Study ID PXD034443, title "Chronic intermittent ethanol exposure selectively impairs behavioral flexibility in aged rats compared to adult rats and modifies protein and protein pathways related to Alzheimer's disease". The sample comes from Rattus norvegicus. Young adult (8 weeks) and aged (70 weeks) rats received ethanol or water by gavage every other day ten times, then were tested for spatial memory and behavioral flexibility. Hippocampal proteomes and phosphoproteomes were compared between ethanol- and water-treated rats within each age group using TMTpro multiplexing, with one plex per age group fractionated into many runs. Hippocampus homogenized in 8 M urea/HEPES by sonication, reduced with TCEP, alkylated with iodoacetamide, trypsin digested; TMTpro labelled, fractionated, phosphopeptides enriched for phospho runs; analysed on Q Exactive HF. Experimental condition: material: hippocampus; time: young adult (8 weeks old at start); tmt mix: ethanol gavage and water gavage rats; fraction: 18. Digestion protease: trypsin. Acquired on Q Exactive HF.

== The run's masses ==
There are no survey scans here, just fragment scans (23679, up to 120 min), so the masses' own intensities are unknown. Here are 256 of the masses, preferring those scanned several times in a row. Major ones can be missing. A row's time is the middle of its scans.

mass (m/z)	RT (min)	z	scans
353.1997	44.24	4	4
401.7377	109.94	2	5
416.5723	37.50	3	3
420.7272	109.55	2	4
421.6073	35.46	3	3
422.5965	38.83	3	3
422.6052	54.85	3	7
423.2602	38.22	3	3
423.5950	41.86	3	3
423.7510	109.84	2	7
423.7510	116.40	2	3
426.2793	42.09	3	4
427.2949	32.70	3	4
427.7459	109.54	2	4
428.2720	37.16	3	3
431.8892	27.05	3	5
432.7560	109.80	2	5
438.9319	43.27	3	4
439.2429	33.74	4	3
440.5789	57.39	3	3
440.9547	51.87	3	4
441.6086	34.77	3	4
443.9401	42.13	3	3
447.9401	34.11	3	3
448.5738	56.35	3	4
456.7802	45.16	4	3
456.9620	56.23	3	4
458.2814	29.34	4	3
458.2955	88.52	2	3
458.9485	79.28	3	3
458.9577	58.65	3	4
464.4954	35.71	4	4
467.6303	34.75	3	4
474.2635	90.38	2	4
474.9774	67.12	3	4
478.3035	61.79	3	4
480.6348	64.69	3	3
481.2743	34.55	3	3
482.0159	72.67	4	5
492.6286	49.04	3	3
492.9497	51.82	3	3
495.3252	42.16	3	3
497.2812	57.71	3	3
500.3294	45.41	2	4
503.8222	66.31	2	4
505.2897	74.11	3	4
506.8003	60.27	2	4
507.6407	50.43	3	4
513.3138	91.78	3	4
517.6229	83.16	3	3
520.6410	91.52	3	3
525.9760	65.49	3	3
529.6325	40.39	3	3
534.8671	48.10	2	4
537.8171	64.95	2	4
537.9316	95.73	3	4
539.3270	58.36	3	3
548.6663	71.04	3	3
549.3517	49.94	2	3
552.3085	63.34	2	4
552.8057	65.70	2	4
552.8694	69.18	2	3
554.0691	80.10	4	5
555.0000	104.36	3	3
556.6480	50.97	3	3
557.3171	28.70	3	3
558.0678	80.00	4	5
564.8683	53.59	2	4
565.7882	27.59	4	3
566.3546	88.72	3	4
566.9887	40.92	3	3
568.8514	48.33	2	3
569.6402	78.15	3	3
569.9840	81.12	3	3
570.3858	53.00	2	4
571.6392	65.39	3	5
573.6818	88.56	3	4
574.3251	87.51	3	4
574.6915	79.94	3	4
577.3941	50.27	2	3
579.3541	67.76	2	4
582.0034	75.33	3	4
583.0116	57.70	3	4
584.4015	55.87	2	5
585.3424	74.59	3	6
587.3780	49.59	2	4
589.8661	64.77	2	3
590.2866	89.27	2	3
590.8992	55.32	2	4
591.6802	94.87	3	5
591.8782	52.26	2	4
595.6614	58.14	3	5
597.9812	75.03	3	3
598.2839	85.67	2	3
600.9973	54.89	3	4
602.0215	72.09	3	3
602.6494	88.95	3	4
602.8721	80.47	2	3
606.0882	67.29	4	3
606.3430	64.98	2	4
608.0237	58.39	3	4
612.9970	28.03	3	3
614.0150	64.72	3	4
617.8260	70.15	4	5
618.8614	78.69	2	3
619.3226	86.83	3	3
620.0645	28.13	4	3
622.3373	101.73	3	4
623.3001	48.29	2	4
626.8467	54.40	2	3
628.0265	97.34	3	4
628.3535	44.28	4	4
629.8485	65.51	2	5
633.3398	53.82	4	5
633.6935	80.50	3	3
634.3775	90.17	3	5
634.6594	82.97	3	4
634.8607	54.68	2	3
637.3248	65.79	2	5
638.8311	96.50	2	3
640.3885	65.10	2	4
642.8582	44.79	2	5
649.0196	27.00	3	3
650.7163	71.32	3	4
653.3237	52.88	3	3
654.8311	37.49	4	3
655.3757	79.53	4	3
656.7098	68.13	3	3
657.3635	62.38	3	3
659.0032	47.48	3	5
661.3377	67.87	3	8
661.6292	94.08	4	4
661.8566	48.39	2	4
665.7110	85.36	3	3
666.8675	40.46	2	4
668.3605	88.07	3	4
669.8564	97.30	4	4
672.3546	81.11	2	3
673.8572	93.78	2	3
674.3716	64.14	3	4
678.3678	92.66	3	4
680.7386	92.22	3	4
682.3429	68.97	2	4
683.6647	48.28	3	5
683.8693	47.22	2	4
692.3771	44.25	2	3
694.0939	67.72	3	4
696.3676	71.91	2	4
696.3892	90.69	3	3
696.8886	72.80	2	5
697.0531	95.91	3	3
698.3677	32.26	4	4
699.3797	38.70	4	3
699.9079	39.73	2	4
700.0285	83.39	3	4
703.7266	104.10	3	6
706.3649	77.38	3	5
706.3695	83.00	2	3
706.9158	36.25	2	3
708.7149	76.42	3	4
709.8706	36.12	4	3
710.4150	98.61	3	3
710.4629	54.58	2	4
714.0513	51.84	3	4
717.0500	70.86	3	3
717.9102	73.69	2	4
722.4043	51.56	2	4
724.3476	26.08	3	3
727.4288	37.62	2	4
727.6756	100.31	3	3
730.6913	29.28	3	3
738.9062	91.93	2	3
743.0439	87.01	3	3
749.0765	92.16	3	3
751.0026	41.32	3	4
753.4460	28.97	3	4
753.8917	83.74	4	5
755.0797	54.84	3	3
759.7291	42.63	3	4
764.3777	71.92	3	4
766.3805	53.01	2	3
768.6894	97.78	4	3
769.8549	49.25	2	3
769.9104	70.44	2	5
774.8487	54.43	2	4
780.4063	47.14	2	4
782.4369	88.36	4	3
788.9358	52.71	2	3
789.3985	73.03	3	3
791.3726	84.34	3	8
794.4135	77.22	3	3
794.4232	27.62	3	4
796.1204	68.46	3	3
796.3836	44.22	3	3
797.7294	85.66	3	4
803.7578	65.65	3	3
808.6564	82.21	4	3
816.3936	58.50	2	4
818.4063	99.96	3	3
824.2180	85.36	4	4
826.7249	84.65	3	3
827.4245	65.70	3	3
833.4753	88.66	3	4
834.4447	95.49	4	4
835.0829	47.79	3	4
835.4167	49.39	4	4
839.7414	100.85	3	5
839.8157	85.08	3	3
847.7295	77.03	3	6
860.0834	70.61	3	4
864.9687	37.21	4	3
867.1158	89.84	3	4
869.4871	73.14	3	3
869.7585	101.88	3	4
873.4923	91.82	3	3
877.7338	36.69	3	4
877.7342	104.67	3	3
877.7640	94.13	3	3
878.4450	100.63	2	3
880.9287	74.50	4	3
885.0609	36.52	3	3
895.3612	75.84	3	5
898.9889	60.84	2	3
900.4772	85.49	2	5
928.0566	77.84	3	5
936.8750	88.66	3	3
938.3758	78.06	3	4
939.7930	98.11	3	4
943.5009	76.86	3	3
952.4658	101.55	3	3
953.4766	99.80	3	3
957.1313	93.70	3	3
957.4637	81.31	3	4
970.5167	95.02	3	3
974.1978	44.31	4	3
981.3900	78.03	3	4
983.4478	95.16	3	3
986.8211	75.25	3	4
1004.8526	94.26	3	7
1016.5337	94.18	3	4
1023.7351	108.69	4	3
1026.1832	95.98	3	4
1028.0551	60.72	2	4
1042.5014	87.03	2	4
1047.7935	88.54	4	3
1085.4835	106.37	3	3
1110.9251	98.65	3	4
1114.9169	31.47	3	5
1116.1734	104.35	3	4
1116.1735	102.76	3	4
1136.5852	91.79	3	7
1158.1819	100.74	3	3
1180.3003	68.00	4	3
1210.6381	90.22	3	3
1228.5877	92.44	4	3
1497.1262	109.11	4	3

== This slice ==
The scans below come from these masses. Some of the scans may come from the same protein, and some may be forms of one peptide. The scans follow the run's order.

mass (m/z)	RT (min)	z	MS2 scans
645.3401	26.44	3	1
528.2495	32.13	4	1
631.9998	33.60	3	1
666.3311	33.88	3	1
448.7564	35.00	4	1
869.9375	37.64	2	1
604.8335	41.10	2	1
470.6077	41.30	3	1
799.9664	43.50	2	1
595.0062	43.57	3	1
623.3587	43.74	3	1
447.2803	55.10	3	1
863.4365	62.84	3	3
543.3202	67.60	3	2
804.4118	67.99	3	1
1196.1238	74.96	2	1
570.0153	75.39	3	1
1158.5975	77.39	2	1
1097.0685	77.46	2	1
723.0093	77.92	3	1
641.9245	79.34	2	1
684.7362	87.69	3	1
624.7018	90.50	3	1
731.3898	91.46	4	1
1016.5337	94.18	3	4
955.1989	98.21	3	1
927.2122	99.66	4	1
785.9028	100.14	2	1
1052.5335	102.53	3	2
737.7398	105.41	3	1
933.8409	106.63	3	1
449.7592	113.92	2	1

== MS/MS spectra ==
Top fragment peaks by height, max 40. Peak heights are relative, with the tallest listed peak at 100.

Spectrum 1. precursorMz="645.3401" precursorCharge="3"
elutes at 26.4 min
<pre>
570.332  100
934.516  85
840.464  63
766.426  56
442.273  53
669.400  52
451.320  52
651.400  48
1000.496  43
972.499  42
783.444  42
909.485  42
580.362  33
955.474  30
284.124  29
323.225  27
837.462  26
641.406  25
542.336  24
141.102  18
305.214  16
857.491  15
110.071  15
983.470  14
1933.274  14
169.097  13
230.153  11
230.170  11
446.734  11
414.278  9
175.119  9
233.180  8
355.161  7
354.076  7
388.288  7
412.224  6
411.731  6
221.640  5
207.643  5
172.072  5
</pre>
Proposed peptides:
1. (tmtpro)-HQVNGC(cam)PADAEK(tmtpro), 0.99
Peak labels:
570.332	b2
934.516	y6
840.464	b5
766.426	y4
442.273	b1
669.400	b3
451.320	y1
651.400	y3
1000.496	b6
972.499	a6
783.444	b4
580.362	y2
284.124	PAD internal
837.462	y5
641.406	a3
542.336	a2
141.102	PA-CO internal
305.214	whole tag
110.071	immonium H
983.470	b6-NH3
169.097	PA internal
414.278	a1
355.161	PADA internal
412.224	b5-NH3(2+)
411.731	b5-H2O(2+)
221.640	b1(2+)
172.072	NG internal

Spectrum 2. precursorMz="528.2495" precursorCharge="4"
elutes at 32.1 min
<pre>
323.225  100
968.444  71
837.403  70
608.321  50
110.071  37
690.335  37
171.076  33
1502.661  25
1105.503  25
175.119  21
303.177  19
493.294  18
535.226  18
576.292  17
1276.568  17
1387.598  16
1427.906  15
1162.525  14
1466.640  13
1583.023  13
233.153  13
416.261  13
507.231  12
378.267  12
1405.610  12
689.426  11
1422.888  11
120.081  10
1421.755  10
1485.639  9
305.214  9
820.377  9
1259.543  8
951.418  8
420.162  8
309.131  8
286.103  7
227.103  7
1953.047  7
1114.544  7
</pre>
Proposed peptides:
1. (tmtpro)-STDPENGHMFNC(cam)IQR, 0.99
Peak labels:
968.444	y7
837.403	y6
608.321	b3
110.071	immonium H
690.335	y5
1502.661	y12
1105.503	y8
175.119	y1
303.177	y2
493.294	b2
535.226	PENGH internal
576.292	y4
1276.568	y10
1387.598	y11-H2O
1162.525	y9
416.261	y3
1405.610	y11
120.081	immonium F
1485.639	y12-NH3
305.214	whole tag
820.377	y6-NH3
1259.543	y10-NH3
951.418	y7-NH3
309.131	NGH internal
227.103	PE internal

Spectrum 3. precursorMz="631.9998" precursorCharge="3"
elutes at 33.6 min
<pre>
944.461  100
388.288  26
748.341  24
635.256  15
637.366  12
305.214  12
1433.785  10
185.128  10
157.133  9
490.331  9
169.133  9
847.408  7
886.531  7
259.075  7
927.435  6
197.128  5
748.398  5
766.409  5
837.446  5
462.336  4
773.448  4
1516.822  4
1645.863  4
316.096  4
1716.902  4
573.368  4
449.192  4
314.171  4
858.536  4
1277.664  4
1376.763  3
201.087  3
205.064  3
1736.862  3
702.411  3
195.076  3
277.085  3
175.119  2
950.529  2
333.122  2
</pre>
Proposed peptides:
1. IAEM(ox)GK(tmtpro)PVLGENC(cam)R, 0.99
Peak labels:
944.461	y8
748.341	y6
635.256	y5
637.366	M(ox)GK(tmtpro) internal
305.214	whole tag
1433.785	y10
185.128	b2
157.133	a2
490.331	GK(tmtpro) internal
169.133	PV-CO internal
847.408	y7
886.531	b6-CH4SO
259.075	EM(ox)-H2O internal
927.435	y8-NH3
197.128	PV internal
766.409	EM(ox)GK(tmtpro) internal
462.336	GK(tmtpro)-CO internal
1516.822	y11-CH4SO
1645.863	y12-CH4SO
1716.902	y13-CH4SO
449.192	y3
314.171	b3
1376.763	y9
201.087	AE internal
205.064	M(ox)G internal
277.085	EM(ox) internal
175.119	y1
950.529	b6

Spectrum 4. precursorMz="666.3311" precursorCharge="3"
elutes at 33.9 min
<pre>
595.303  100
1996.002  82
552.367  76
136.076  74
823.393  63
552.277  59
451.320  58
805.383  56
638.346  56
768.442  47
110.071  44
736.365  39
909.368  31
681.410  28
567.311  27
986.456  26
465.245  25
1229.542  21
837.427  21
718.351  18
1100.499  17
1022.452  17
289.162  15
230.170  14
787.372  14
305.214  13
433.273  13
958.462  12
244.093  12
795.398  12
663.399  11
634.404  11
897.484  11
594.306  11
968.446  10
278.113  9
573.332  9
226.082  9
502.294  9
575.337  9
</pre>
Proposed peptides:
1. (tmtpro)-C(cam)SPSSYNESETK(tmtpro), 0.99
Peak labels:
552.367	y2
136.076	immonium Y
823.393	b5
552.277	b2
451.320	y1
805.383	b5-H2O
768.442	y4
736.365	b4
681.410	y3
986.456	b6
465.245	b1
1229.542	b8
718.351	b4-H2O
1100.499	b7
305.214	whole tag
958.462	a6
244.093	NE internal
795.398	a5
663.399	y3-H2O
897.484	y5
968.446	b6-H2O
278.113	YN internal
226.082	NE-H2O internal

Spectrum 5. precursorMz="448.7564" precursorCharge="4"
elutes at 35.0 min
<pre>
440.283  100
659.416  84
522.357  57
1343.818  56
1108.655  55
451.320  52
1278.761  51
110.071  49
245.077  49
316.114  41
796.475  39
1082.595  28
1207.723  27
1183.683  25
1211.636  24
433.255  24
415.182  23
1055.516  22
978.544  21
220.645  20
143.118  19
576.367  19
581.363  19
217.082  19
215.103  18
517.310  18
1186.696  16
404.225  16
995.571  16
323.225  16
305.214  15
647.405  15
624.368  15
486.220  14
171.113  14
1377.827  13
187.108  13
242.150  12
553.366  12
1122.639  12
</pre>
Proposed peptides:
1. VDEAVAVLQAHHAK(tmtpro), 0.99
Peak labels:
659.416	y3
522.357	y2
1108.655	y7
451.320	y1
1278.761	y9
110.071	immonium H
245.077	DE internal
316.114	DEA internal
796.475	y4
1207.723	y8
415.182	b4
143.118	AV-CO internal
217.082	DE-CO internal
215.103	b2
995.571	y6
305.214	whole tag
171.113	AV internal
1377.827	y10
187.108	a2
242.150	LQ internal

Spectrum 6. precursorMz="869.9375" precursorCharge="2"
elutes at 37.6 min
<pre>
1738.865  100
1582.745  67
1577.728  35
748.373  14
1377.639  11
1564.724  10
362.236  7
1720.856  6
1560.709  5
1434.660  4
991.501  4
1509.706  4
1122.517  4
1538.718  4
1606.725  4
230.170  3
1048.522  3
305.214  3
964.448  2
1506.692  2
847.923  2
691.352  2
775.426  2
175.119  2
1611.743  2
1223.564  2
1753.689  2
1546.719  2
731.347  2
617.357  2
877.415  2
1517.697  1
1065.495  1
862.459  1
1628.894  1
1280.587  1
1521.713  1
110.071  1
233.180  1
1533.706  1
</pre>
Proposed peptides:
1. (tmtpro)-GPGTGTSEGPGGAFSR, 0.99
Peak labels:
1738.865	prec
748.373	y8
1377.639	y15
362.236	b1
991.501	b8
1122.517	y12
1048.522	b9
305.214	whole tag
964.448	y10
691.352	y7
775.426	b6
175.119	y1
1223.564	y13
731.347	y8-NH3
617.357	b4
877.415	y9
1065.495	y11
862.459	b7
1280.587	y14

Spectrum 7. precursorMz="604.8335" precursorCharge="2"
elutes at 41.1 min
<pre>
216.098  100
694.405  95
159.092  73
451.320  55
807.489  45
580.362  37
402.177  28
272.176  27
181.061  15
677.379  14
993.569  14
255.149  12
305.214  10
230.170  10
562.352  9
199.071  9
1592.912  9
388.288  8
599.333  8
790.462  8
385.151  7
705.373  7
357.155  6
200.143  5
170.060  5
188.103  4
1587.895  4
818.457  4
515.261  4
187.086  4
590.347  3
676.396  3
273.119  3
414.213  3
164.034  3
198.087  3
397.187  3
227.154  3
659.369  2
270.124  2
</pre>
Proposed peptides: no confident match

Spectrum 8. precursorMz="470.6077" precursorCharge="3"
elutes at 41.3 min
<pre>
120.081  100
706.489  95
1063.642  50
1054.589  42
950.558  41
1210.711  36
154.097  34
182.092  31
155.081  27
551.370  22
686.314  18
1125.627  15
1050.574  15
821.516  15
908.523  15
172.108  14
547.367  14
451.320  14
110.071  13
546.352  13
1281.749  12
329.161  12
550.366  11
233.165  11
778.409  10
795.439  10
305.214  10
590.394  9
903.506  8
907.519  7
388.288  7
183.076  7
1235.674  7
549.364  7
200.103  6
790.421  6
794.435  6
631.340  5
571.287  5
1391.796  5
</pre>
Proposed peptides:
1. QAFLEDVRK(tmtpro), 0.99
Peak labels:
120.081	immonium F
706.489	y3
1063.642	y6
950.558	y5
1210.711	y7
182.092	b2-H2O
686.314	b6-H2O
821.516	y4
172.108	a2
451.320	y1
1281.749	y8
329.161	b3-H2O
305.214	whole tag
590.394	y2-NH3
183.076	b2-NH3
200.103	b2
571.287	b5-H2O

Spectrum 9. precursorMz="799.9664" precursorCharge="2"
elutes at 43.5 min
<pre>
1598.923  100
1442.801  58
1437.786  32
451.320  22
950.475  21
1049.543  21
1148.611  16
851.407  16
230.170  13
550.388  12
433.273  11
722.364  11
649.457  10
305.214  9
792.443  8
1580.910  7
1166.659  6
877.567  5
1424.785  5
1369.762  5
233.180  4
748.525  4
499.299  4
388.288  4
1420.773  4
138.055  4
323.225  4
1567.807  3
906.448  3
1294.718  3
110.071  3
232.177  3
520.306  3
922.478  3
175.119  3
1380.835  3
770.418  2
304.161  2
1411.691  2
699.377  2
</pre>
Proposed peptides:
1. (tmtpro)-QSSDEVVVK(tmtpro), 0.99
Peak labels:
1598.923	prec
451.320	y1
950.475	b6
1049.543	b7
1148.611	b8
851.407	b5
550.388	y2
433.273	b1
722.364	b4
649.457	y3
305.214	whole tag
1166.659	y8
877.567	y5
748.525	y4
520.306	b2
922.478	a6

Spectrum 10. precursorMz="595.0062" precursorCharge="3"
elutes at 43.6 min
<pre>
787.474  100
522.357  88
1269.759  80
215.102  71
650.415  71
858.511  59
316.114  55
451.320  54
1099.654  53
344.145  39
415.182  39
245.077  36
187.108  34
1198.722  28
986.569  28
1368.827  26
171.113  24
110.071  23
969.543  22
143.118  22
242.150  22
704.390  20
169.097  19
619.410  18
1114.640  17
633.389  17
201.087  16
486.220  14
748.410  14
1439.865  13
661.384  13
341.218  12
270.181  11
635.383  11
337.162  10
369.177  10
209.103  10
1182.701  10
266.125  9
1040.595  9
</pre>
Proposed peptides:
1. VDEAVAVLQAHQAK(tmtpro), 0.99
Peak labels:
787.474	y4
522.357	y2
1269.759	y9
215.102	b2
650.415	y3
858.511	y5
316.114	DEA internal
451.320	y1
1099.654	y7
344.145	b3
415.182	b4
245.077	DE internal
187.108	a2
1198.722	y8
986.569	y6
1368.827	y10
171.113	AV internal
110.071	immonium H
969.543	y6-NH3
143.118	AV-CO internal
242.150	LQ internal
633.389	y3-NH3
201.087	EA internal
1439.865	y11
341.218	VLQ internal
270.181	VAV internal
635.383	y9(2+)
337.162	QAH internal
209.103	AH internal
266.125	HQ internal

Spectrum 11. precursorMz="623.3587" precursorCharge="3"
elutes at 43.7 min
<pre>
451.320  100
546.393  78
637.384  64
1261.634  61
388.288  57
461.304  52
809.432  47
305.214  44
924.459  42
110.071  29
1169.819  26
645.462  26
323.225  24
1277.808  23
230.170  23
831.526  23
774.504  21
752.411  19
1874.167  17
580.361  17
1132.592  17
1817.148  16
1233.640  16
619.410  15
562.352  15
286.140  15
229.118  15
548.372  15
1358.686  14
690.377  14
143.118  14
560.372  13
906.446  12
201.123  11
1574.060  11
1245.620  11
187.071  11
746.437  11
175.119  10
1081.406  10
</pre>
Proposed peptides:
1. LK(tmtpro)VEGLDGDGEK(tmtpro), 0.99
Peak labels:
451.320	y1
546.393	b2
637.384	y3
809.432	y5
305.214	whole tag
924.459	y6
645.462	b3
831.526	b5
774.504	b4
752.411	y4
580.361	y2
562.352	y2-H2O
286.140	VEG internal
229.118	VE internal
906.446	y6-H2O
201.123	VE-CO internal
187.071	EG internal

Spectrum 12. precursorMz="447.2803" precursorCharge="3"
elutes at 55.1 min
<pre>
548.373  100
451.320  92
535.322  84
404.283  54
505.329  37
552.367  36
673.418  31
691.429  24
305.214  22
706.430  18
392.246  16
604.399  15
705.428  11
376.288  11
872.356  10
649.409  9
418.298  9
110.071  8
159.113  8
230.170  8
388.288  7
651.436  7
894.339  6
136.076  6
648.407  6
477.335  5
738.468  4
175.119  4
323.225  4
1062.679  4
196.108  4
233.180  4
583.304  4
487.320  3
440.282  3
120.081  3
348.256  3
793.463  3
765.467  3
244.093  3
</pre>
Proposed peptides:
1. (tmtpro)-VMIGSPK(tmtpro), 0.99
Peak labels:
548.373	y2
451.320	y1
535.322	b2
404.283	b1
305.214	whole tag
705.428	b4
376.288	a1
648.407	b3

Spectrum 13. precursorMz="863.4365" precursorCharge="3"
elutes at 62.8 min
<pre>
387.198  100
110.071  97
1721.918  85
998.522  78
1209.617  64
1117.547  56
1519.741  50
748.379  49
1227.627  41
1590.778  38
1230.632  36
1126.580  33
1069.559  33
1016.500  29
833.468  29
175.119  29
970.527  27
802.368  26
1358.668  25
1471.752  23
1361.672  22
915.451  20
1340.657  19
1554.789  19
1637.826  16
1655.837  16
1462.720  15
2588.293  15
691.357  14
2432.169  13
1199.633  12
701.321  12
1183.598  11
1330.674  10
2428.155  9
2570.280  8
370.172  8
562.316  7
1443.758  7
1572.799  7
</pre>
Proposed peptides:
1. (tmtpro)-QEEGLHAGTMLTTLTAQDPDR, 0.99
Peak labels:
387.198	y3
110.071	immonium H
998.522	b6
1209.617	b9-H2O
1117.547	y10
1519.741	y14
748.379	b4
1227.627	b9
1590.778	y15
1230.632	y11
1126.580	b8
1069.559	b7
1016.500	y9
175.119	y1
970.527	a6
802.368	y7
1358.668	b10
1471.752	b11
1361.672	y12
915.451	y8
1340.657	b10-H2O
1554.789	b12-H2O
1655.837	b13-H2O
1462.720	y13
2588.293	prec
691.357	b3
1199.633	a9
701.321	y6
1330.674	a10
370.172	y3-NH3
562.316	b2
1443.758	a11
1572.799	b12

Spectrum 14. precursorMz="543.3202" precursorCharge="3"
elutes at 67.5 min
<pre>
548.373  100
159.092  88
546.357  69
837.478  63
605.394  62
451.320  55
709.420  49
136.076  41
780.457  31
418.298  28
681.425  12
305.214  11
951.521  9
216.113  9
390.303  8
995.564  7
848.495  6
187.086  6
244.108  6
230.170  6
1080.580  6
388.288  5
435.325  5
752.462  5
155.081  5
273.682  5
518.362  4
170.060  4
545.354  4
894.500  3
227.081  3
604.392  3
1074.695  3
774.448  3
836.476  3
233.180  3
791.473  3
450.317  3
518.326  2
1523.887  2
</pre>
Proposed peptides:
1. (tmtpro)-LQYAGWGPK(tmtpro), 0.99
Peak labels:
548.373	y2
159.092	immonium W
546.357	b2
837.478	b5
605.394	y3
451.320	y1
709.420	b3
136.076	immonium Y
780.457	b4
418.298	b1
681.425	a3
305.214	whole tag
216.113	GW-CO internal
390.303	a1
848.495	y5
244.108	GW internal
1080.580	b7
752.462	a4
155.081	GP internal
518.362	a2
774.448	y4-NH3
791.473	y4

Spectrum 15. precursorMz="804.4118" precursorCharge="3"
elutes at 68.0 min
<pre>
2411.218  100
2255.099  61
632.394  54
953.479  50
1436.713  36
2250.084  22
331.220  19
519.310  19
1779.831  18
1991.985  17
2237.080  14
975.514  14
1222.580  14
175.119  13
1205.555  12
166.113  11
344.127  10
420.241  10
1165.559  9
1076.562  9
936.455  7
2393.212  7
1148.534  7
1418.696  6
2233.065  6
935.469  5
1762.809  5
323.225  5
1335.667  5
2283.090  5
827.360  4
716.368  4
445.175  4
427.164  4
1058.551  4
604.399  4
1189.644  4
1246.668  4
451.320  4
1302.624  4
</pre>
Proposed peptides:
1. (tmtpro)-DVIPMDTLGPDGYSTVDRR, 0.99
Peak labels:
2411.218	prec
632.394	b3
953.479	y8
1436.713	y13
331.220	y2
519.310	b2
1779.831	y16
1991.985	y18
975.514	b6
1222.580	y11
175.119	y1
1205.555	y11-NH3
166.113	y2(2+)
344.127	PMD internal
420.241	b1
1165.559	y10
1076.562	b7
936.455	y8-NH3
1148.534	y10-NH3
1418.696	y13-H2O
935.469	y8-H2O
1762.809	y16-NH3
1335.667	y12
716.368	y6-NH3
445.175	PMDT internal
1058.551	b7-H2O
604.399	a3
1189.644	b8
1246.668	b9

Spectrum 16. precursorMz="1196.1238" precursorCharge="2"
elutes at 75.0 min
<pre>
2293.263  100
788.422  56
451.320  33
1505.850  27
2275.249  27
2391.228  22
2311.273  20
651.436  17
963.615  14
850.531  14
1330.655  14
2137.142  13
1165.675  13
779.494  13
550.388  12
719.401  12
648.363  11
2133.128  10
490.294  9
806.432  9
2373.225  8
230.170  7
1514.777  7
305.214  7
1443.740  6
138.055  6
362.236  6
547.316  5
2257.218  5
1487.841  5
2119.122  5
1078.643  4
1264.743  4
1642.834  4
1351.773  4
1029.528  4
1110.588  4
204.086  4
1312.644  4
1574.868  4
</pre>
Proposed peptides:
1. (tmtpro)-GQGTAS(ph)PGSVSDLAQTVK(tmtpro), 0.90
Peak labels:
788.422	b6-H3PO4
451.320	y1
1505.850	y12
2391.228	prec
651.436	y3
963.615	y6
850.531	y5
1330.655	b12-H3PO4
1165.675	y8
779.494	y4
550.388	y2
719.401	b5
648.363	b4
490.294	b2
1514.777	b14-H3PO4
305.214	whole tag
1443.740	b13-H3PO4
362.236	b1
547.316	b3
1487.841	y12-H2O
1078.643	y7
1264.743	y9
1642.834	b15-H3PO4
1351.773	y10
1029.528	b9-H3PO4
1574.868	y13-H3PO4

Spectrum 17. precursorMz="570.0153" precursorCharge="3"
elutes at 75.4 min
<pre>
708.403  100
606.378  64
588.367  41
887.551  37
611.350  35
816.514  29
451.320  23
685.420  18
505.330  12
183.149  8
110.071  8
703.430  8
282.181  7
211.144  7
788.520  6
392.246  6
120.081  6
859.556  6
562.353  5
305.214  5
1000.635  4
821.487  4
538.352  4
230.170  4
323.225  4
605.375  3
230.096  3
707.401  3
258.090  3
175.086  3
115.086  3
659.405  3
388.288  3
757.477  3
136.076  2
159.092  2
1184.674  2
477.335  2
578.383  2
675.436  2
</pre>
Proposed peptides:
1. (tmtpro)-SITPLALPC(cam)K(tmtpro), 0.99
Peak labels:
708.403	y3
606.378	b3
588.367	b3-H2O
887.551	b6
611.350	y2
816.514	b5
451.320	y1
685.420	b4-H2O
505.330	b2
183.149	PL-CO internal
703.430	b4
282.181	PLA internal
211.144	PL internal
788.520	a5
392.246	b1
859.556	a6
305.214	whole tag
1000.635	b7
821.487	y4
230.096	PC(cam)-CO internal
258.090	PC(cam) internal
477.335	a2
578.383	a3
675.436	a4

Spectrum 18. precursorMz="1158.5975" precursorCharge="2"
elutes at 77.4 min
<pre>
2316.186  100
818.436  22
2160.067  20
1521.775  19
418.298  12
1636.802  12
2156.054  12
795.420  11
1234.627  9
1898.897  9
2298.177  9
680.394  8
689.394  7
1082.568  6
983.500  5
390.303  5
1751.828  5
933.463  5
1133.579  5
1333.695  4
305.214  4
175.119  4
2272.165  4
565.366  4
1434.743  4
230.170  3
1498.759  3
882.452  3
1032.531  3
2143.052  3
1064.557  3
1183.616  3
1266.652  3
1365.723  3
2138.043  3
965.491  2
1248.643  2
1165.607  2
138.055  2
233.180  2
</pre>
Proposed peptides:
1. (tmtpro)-LFDDSTVTTVDESQVVTR, 0.99
Peak labels:
2316.186	prec
818.436	y7
1521.775	y14
418.298	b1
1636.802	y15
795.420	b4
1234.627	y11
1898.897	y17
680.394	b3
689.394	y6
1082.568	b7
983.500	b6
390.303	a1
1751.828	y16
933.463	y8
1133.579	y10
1333.695	y12
305.214	whole tag
175.119	y1
565.366	b2
1434.743	y13
1498.759	b11
882.452	b5
1032.531	y9
1064.557	b7-H2O
1183.616	b8
1266.652	b9-H2O
1365.723	b10-H2O
965.491	b6-H2O
1165.607	b8-H2O

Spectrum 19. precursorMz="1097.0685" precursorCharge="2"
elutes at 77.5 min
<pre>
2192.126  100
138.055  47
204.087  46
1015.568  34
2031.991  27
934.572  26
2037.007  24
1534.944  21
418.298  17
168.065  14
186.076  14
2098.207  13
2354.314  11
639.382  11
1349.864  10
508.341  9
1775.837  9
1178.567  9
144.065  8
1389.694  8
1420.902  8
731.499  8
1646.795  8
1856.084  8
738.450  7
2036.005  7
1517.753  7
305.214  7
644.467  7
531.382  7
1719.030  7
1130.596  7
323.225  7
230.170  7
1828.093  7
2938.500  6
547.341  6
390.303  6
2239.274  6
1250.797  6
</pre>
Proposed peptides:
1. (tmtpro)-LEEQC(cam)VDALQVQGFPR, 0.90
Peak labels:
1015.568	y9
418.298	b1
1775.837	y15
1178.567	b7
1389.694	y12
1646.795	y14
1517.753	y13
305.214	whole tag
1130.596	y10
547.341	b2
390.303	a1

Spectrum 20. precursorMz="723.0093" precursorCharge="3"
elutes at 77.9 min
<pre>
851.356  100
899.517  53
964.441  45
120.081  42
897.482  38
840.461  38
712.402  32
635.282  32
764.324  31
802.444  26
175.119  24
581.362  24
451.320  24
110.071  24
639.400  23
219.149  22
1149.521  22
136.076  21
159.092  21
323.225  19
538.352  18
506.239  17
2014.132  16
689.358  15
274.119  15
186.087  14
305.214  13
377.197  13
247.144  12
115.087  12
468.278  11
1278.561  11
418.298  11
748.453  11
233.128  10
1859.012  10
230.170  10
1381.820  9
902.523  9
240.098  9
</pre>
Proposed peptides:
1. VFSWLQQEGQLSEEEMAR, 0.99
Peak labels:
851.356	y7
964.441	y8
120.081	immonium F
635.282	y5
764.324	y6
175.119	y1
219.149	a2
1149.521	y10
159.092	immonium W
506.239	y4
274.119	SW internal
186.087	GQ internal
377.197	y3
247.144	b2
1278.561	y11

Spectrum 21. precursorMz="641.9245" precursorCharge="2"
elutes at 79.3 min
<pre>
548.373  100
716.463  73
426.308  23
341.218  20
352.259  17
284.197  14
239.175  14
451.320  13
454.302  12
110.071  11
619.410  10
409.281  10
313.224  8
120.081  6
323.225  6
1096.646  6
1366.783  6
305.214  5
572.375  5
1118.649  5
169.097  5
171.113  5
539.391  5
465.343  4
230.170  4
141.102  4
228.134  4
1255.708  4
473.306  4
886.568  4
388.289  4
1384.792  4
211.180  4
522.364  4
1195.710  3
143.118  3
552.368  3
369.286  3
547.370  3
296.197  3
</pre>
Proposed peptides:
1. LGLLGLPAPK(tmtpro), 0.99
Peak labels:
548.373	y2
716.463	y4
426.308	a5
341.218	GLLG internal
284.197	b3
451.320	y1
454.302	b5
619.410	y3
305.214	whole tag
169.097	PA internal
171.113	b2
141.102	PA-CO internal
886.568	y6
143.118	a2

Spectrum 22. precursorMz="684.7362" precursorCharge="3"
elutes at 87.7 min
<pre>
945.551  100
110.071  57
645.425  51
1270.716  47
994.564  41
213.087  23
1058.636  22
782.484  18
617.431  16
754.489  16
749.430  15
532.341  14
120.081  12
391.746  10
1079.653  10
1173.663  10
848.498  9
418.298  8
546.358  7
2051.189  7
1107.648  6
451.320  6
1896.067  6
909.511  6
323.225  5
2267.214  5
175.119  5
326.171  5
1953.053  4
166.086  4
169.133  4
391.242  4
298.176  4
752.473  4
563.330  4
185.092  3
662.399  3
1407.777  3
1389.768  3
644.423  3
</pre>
Proposed peptides:
1. (tmtpro)-IGGLHPDIPVSVIFGAR, 0.99
Peak labels:
945.551	y9
110.071	immonium H
645.425	b4
1270.716	y12
994.564	b7
213.087	PD internal
1058.636	y10
782.484	b5
617.431	a4
754.489	a5
749.430	y7
532.341	b3
120.081	immonium F
391.746	b5(2+)
1079.653	a8
1173.663	y11
848.498	y8
418.298	b1
1107.648	b8
175.119	y1
326.171	PDI internal
563.330	y5
185.092	PD-CO internal
662.399	y6
1407.777	y13
1389.768	y13-H2O

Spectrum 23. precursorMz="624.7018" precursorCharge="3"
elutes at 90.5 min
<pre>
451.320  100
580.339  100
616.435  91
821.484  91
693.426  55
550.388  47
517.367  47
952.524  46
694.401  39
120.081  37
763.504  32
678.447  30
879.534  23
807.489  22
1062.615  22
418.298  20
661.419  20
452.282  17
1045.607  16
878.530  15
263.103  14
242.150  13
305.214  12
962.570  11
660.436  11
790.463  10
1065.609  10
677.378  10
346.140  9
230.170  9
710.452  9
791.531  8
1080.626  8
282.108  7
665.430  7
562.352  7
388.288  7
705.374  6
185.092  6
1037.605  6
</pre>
Proposed peptides:
1. (tmtpro)-FQIQMLLNEK(tmtpro), 0.99
Peak labels:
451.320	y1
580.339	b2
821.484	b4
693.426	b3
952.524	b5
694.401	y3
120.081	immonium F
807.489	y4
452.282	b1
242.150	QI internal
305.214	whole tag
790.463	y4-NH3
1065.609	b6
677.378	y3-NH3
665.430	a3
562.352	y2-H2O
Probably mixed in: (tmtpro)-LVVFDTTLQVK(tmtpro)/3 at m/z 624.39, with b2 517.367, y2 550.388, b3 616.435, y3 678.447, b4 763.504, y4 791.531, b5 878.530, b7 1080.626

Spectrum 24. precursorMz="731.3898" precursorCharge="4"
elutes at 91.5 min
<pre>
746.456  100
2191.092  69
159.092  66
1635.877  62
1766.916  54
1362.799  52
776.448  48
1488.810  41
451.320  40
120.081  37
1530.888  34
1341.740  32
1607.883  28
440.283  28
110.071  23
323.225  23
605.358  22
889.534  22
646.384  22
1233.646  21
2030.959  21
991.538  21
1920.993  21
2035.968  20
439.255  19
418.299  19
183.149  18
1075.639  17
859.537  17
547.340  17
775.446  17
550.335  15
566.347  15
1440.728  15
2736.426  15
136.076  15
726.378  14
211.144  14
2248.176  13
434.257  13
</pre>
Proposed peptides:
1. (tmtpro)-AAASLGDTLSEQQLGDSDIPVIVYR, 0.90
Peak labels:
746.456	y6
605.358	b4
1233.646	y11
991.538	b8
859.537	y7
550.335	y4
136.076	immonium Y

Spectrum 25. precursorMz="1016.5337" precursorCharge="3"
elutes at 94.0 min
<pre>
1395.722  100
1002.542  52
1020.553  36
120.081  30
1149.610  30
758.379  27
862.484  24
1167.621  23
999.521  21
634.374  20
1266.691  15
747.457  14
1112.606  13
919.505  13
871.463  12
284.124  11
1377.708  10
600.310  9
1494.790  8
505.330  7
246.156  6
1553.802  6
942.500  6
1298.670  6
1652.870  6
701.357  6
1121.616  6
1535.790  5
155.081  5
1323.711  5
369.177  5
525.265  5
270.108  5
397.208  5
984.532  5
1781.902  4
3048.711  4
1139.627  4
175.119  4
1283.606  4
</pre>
Proposed peptides:
1. (tmtpro)-SIELDGTFVGTEVPGELGALGTGPAEAR, 0.99
Peak labels:
1395.722	y15
1002.542	b7-H2O
1020.553	b7
120.081	immonium F
1149.610	b8-H2O
758.379	y8
862.484	b5
1167.621	b8
999.521	y11
634.374	b3
1266.691	b9
747.457	b4
1112.606	y12
919.505	b6
871.463	y9
284.124	PGE internal
1377.708	y15-H2O
600.310	y6
1494.790	y16
505.330	b2
246.156	y2
1553.802	b12
942.500	y10
1298.670	y14
1652.870	b13
701.357	y7
1535.790	b12-H2O
155.081	PG internal
1323.711	b10
369.177	PAEA internal
525.265	PGELGA internal
397.208	PGEL internal
1781.902	y19
1139.627	a8
175.119	y1

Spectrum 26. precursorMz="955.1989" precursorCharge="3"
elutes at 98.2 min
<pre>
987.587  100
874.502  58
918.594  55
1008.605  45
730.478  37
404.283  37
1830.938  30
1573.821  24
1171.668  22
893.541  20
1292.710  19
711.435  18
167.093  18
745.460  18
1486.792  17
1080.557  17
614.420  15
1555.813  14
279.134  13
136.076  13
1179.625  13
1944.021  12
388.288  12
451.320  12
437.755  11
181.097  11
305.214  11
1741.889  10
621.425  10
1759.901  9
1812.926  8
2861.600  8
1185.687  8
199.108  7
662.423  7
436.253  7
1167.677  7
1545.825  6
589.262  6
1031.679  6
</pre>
Proposed peptides:
1. (tmtpro)-VPLMELPTYTGSVYPTVK(tmtpro)PY, 0.99
Peak labels:
987.587	b6
874.502	b5
1008.605	y6
730.478	PTVK(tmtpro) internal
404.283	b1
1171.668	y7
893.541	y5-H2O
711.435	y3
745.460	b4
614.420	b3
279.134	y2
136.076	immonium Y
181.097	PT-H2O internal
305.214	whole tag
1185.687	b8
199.108	PT internal
1167.677	b8-H2O

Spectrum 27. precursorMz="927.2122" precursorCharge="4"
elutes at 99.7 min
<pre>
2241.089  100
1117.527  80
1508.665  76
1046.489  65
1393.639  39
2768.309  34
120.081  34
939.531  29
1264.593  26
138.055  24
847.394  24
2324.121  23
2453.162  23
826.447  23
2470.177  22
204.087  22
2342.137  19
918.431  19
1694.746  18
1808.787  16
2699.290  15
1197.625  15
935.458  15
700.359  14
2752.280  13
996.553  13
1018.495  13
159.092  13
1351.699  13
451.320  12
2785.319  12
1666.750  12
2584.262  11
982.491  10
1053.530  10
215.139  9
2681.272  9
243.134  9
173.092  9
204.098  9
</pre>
Proposed peptides:
1. (tmtpro)-HEEM(ox)AQAFEDWNK(tmtpro)TELDSFLIEITAN, 0.98
Peak labels:
2241.089	b13
1117.527	b7
1508.665	b10
1046.489	b6
1393.639	b9
2768.309	b18-H2O
120.081	immonium F
1264.593	b8
847.394	b4
2324.121	b14-H2O
2453.162	b15-H2O
2342.137	b14
918.431	b5
1694.746	b11
1808.787	b12
2699.290	b17
700.359	b3
1018.495	a6
159.092	immonium W
1666.750	a11
2584.262	b16
982.491	b6-CH4SO
1053.530	b7-CH4SO
215.139	IT internal
2681.272	b17-H2O
243.134	EL internal
173.092	TA internal
204.098	y2

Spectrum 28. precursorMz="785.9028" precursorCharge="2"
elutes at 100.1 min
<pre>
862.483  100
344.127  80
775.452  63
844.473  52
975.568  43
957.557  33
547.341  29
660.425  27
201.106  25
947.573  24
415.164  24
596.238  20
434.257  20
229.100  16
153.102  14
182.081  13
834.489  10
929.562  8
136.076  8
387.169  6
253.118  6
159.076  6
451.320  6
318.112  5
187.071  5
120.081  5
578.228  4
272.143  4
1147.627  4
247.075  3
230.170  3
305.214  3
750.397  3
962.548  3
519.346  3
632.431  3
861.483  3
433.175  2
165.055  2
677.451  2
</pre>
Proposed peptides:
1. (tmtpro)-ELLDSLPMDAY, 0.99
Peak labels:
862.483	b5
344.127	PMD internal
775.452	b4
844.473	b5-H2O
975.568	b6
957.557	b6-H2O
547.341	b2
660.425	b3
201.106	PM-CO internal
947.573	a6
415.164	PMDA internal
596.238	y5
434.257	b1
229.100	PM internal
182.081	y1
834.489	a5
136.076	immonium Y
253.118	y2
159.076	DA-CO internal
318.112	MDA internal
187.071	DA internal
578.228	y5-H2O
247.075	MD internal
305.214	whole tag
519.346	a2
632.431	a3

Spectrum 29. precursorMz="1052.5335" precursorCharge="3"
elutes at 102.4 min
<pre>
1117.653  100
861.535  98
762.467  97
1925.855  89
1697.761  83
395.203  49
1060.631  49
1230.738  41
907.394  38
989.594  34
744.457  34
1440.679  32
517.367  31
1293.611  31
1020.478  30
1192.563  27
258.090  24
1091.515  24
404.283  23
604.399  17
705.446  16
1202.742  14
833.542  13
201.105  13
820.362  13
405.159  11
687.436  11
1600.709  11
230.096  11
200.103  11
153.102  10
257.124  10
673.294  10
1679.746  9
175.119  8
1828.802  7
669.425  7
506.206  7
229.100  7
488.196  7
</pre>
Proposed peptides:
1. (tmtpro)-VISTGVQAGIPMPC(cam)FTTALSFYDGYR, 0.99
Peak labels:
1117.653	b9
861.535	b6
762.467	b5
1925.855	y16
1697.761	y14
395.203	y3
1060.631	b8
1230.738	b10
907.394	y7
989.594	b7
744.457	b5-H2O
1440.679	y12
517.367	b2
1293.611	y11
1020.478	y8
1192.563	y10
258.090	PC(cam) internal
1091.515	y9
404.283	b1
604.399	b3
705.446	b4
1202.742	a10
833.542	a6
201.105	PM-CO internal
820.362	y6
405.159	PC(cam)F internal
687.436	b4-H2O
1600.709	y13
230.096	PC(cam)-CO internal
200.103	QA internal
257.124	QAG internal
673.294	y5
1679.746	y14-H2O
175.119	y1
1828.802	y15
506.206	PC(cam)FT internal
229.100	PM internal

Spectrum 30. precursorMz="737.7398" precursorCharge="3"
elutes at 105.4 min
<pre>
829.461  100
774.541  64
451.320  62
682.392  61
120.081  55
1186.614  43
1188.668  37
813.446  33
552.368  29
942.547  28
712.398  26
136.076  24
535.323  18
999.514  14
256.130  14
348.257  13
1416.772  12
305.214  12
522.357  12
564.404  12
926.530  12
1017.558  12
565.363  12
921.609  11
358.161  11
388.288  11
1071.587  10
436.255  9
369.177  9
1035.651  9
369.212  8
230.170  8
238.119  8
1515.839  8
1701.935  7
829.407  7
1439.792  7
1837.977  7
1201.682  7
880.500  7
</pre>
Proposed peptides:
1. (tmtpro)-MVFFLEDVLTC(cam)TK(tmtpro), 0.99
Peak labels:
829.461	b4
451.320	y1
682.392	b3
120.081	immonium F
1186.614	b7
813.446	y4
552.368	y2
942.547	b5
712.398	y3
535.323	b2
305.214	whole tag
926.530	y5
358.161	LED internal
1071.587	b6
436.255	b1

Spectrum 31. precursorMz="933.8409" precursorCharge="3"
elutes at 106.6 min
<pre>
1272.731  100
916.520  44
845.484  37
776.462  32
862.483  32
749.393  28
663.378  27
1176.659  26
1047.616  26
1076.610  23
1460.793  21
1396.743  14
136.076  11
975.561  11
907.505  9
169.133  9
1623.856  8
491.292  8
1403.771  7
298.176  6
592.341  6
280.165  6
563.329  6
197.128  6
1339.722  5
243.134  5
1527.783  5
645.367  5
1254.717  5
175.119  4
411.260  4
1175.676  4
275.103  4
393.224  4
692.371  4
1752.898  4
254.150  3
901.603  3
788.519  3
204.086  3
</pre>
Proposed peptides:
1. (tmtpro)-WTAISALEYGMPVTLIGEAVFAR, 0.99
Peak labels:
1272.731	y12
916.520	b6-H2O
845.484	b5-H2O
776.462	b4
862.483	y8
749.393	y7
663.378	b3
1176.659	b8
1047.616	b7
1076.610	y10
1460.793	y14
1396.743	b10
136.076	immonium Y
975.561	y9
169.133	PV-CO internal
1623.856	y15
491.292	b1
1403.771	y13
298.176	PVT internal
592.341	b2
280.165	PVT-H2O internal
563.329	y5
197.128	PV internal
1339.722	b9
243.134	LE internal
1527.783	b11
645.367	b3-H2O
1254.717	y12-H2O
175.119	y1
411.260	PVTL internal
1175.676	y11
393.224	y3
692.371	y6
1752.898	y16

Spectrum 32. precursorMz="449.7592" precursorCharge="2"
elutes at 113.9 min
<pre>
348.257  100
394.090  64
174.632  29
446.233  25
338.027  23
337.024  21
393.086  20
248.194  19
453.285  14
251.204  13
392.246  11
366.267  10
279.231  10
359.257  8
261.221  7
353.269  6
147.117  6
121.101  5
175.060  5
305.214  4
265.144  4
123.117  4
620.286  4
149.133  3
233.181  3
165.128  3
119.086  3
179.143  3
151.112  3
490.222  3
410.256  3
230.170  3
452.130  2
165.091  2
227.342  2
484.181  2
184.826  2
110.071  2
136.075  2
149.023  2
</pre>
Proposed peptides: unknown

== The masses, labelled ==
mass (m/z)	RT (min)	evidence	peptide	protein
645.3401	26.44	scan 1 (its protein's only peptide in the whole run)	(tmtpro)-HQVNGC(cam)PADAEK(tmtpro)	KIAA1549 homolog (D3Z9D0) (rests on one peptide)
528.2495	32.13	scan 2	(tmtpro)-STDPENGHMFNC(cam)IQR	Mgst3
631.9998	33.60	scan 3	IAEM(ox)GK(tmtpro)PVLGENC(cam)R	Slc8a2
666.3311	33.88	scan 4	(tmtpro)-C(cam)SPSSYNESETK(tmtpro)	Kif5b
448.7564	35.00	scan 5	VDEAVAVLQAHHAK(tmtpro)	a variant or close relative of Pabpc1
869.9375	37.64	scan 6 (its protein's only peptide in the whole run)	(tmtpro)-GPGTGTSEGPGGAFSR	Washc1 (rests on one peptide)
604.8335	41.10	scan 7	unlabelled	-
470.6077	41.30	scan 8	QAFLEDVRK(tmtpro)	Pgd
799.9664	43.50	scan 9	(tmtpro)-QSSDEVVVK(tmtpro)	Usp19
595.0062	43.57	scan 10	VDEAVAVLQAHQAK(tmtpro)	Pabpc1
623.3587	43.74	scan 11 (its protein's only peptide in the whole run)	LK(tmtpro)VEGLDGDGEK(tmtpro)	Lrpap1 (rests on one peptide)
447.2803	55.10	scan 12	(tmtpro)-VMIGSPK(tmtpro)	Tns3
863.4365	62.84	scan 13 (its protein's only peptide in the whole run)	(tmtpro)-QEEGLHAGTMLTTLTAQDPDR	Cdh2 (rests on one peptide)
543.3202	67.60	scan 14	(tmtpro)-LQYAGWGPK(tmtpro)	Dpp6
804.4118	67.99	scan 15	(tmtpro)-DVIPMDTLGPDGYSTVDRR	Arvcf
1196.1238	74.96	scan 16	(tmtpro)-GQGTAS(ph)PGSVSDLAQTVK(tmtpro)	Adcy9
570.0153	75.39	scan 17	(tmtpro)-SITPLALPC(cam)K(tmtpro)	Tns3
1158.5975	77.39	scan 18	(tmtpro)-LFDDSTVTTVDESQVVTR	Usp19
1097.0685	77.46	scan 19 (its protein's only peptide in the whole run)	(tmtpro)-LEEQC(cam)VDALQVQGFPR	Oplah (rests on one peptide)
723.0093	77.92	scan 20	VFSWLQQEGQLSEEEMAR	Gart
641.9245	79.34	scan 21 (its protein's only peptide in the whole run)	LGLLGLPAPK(tmtpro)	Cdc5l (rests on one peptide)
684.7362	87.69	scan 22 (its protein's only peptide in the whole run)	(tmtpro)-IGGLHPDIPVSVIFGAR	Abhd5 (rests on one peptide)
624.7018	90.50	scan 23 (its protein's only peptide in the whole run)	(tmtpro)-FQIQMLLNEK(tmtpro)	Minpp1 (rests on one peptide)
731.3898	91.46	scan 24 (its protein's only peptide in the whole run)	(tmtpro)-AAASLGDTLSEQQLGDSDIPVIVYR	Arap1 (rests on one peptide)
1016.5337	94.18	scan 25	(tmtpro)-SIELDGTFVGTEVPGELGALGTGPAEAR	Slc8a2
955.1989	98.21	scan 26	(tmtpro)-VPLMELPTYTGSVYPTVK(tmtpro)PY	Dpp6
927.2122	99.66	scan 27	(tmtpro)-HEEM(ox)AQAFEDWNK(tmtpro)TELDSFLIEITAN	Pgd
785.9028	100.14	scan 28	(tmtpro)-ELLDSLPMDAY	Gdap1
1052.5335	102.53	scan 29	(tmtpro)-VISTGVQAGIPMPC(cam)FTTALSFYDGYR	Pgd
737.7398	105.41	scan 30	(tmtpro)-MVFFLEDVLTC(cam)TK(tmtpro)	Adcy9
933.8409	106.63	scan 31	(tmtpro)-WTAISALEYGMPVTLIGEAVFAR	Pgd
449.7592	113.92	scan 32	unlabelled	-

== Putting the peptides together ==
- Scans 3 and 25: 2 peptides of Sodium/calcium exchanger 2 (Slc8a2, P48768). These scans cover residues 279-306 and 645-658 of its 921 residues.
- Scans 5 and 10: 2 peptides of Polyadenylate-binding protein 1 (Pabpc1, Q9EPH8) or of its close relatives.
- Scans 8, 27, 29 and 31: 4 peptides of 6-phosphogluconate dehydrogenase, decarboxylating (Pgd, P85968). These scans cover residues 213-238, 266-288, 317-325 and 409-434 of its 483 residues.
- Scans 9 and 18: 2 peptides of Ubiquitin carboxyl-terminal hydrolase 19 (Usp19, M0RDN9). These scans cover residues 60-68 and 1228-1245 of its 1359 residues.
- Scans 12 and 17: 2 peptides of Tensin 3 (Tns3, A0A8I6A502). These scans cover residues 1418-1427 and 1587-1593 of its 1595 residues.
- Scans 14 and 26: 2 peptides of A-type potassium channel modulatory protein DPP6 (Dpp6, P46101). These scans cover residues 236-244 and 317-336 of its 859 residues.
- Scans 16 and 30: 2 peptides of Adenylate cyclase type 9 (Adcy9, M0R5U4). These scans cover residues 605-622 and 860-872 of its 1373 residues.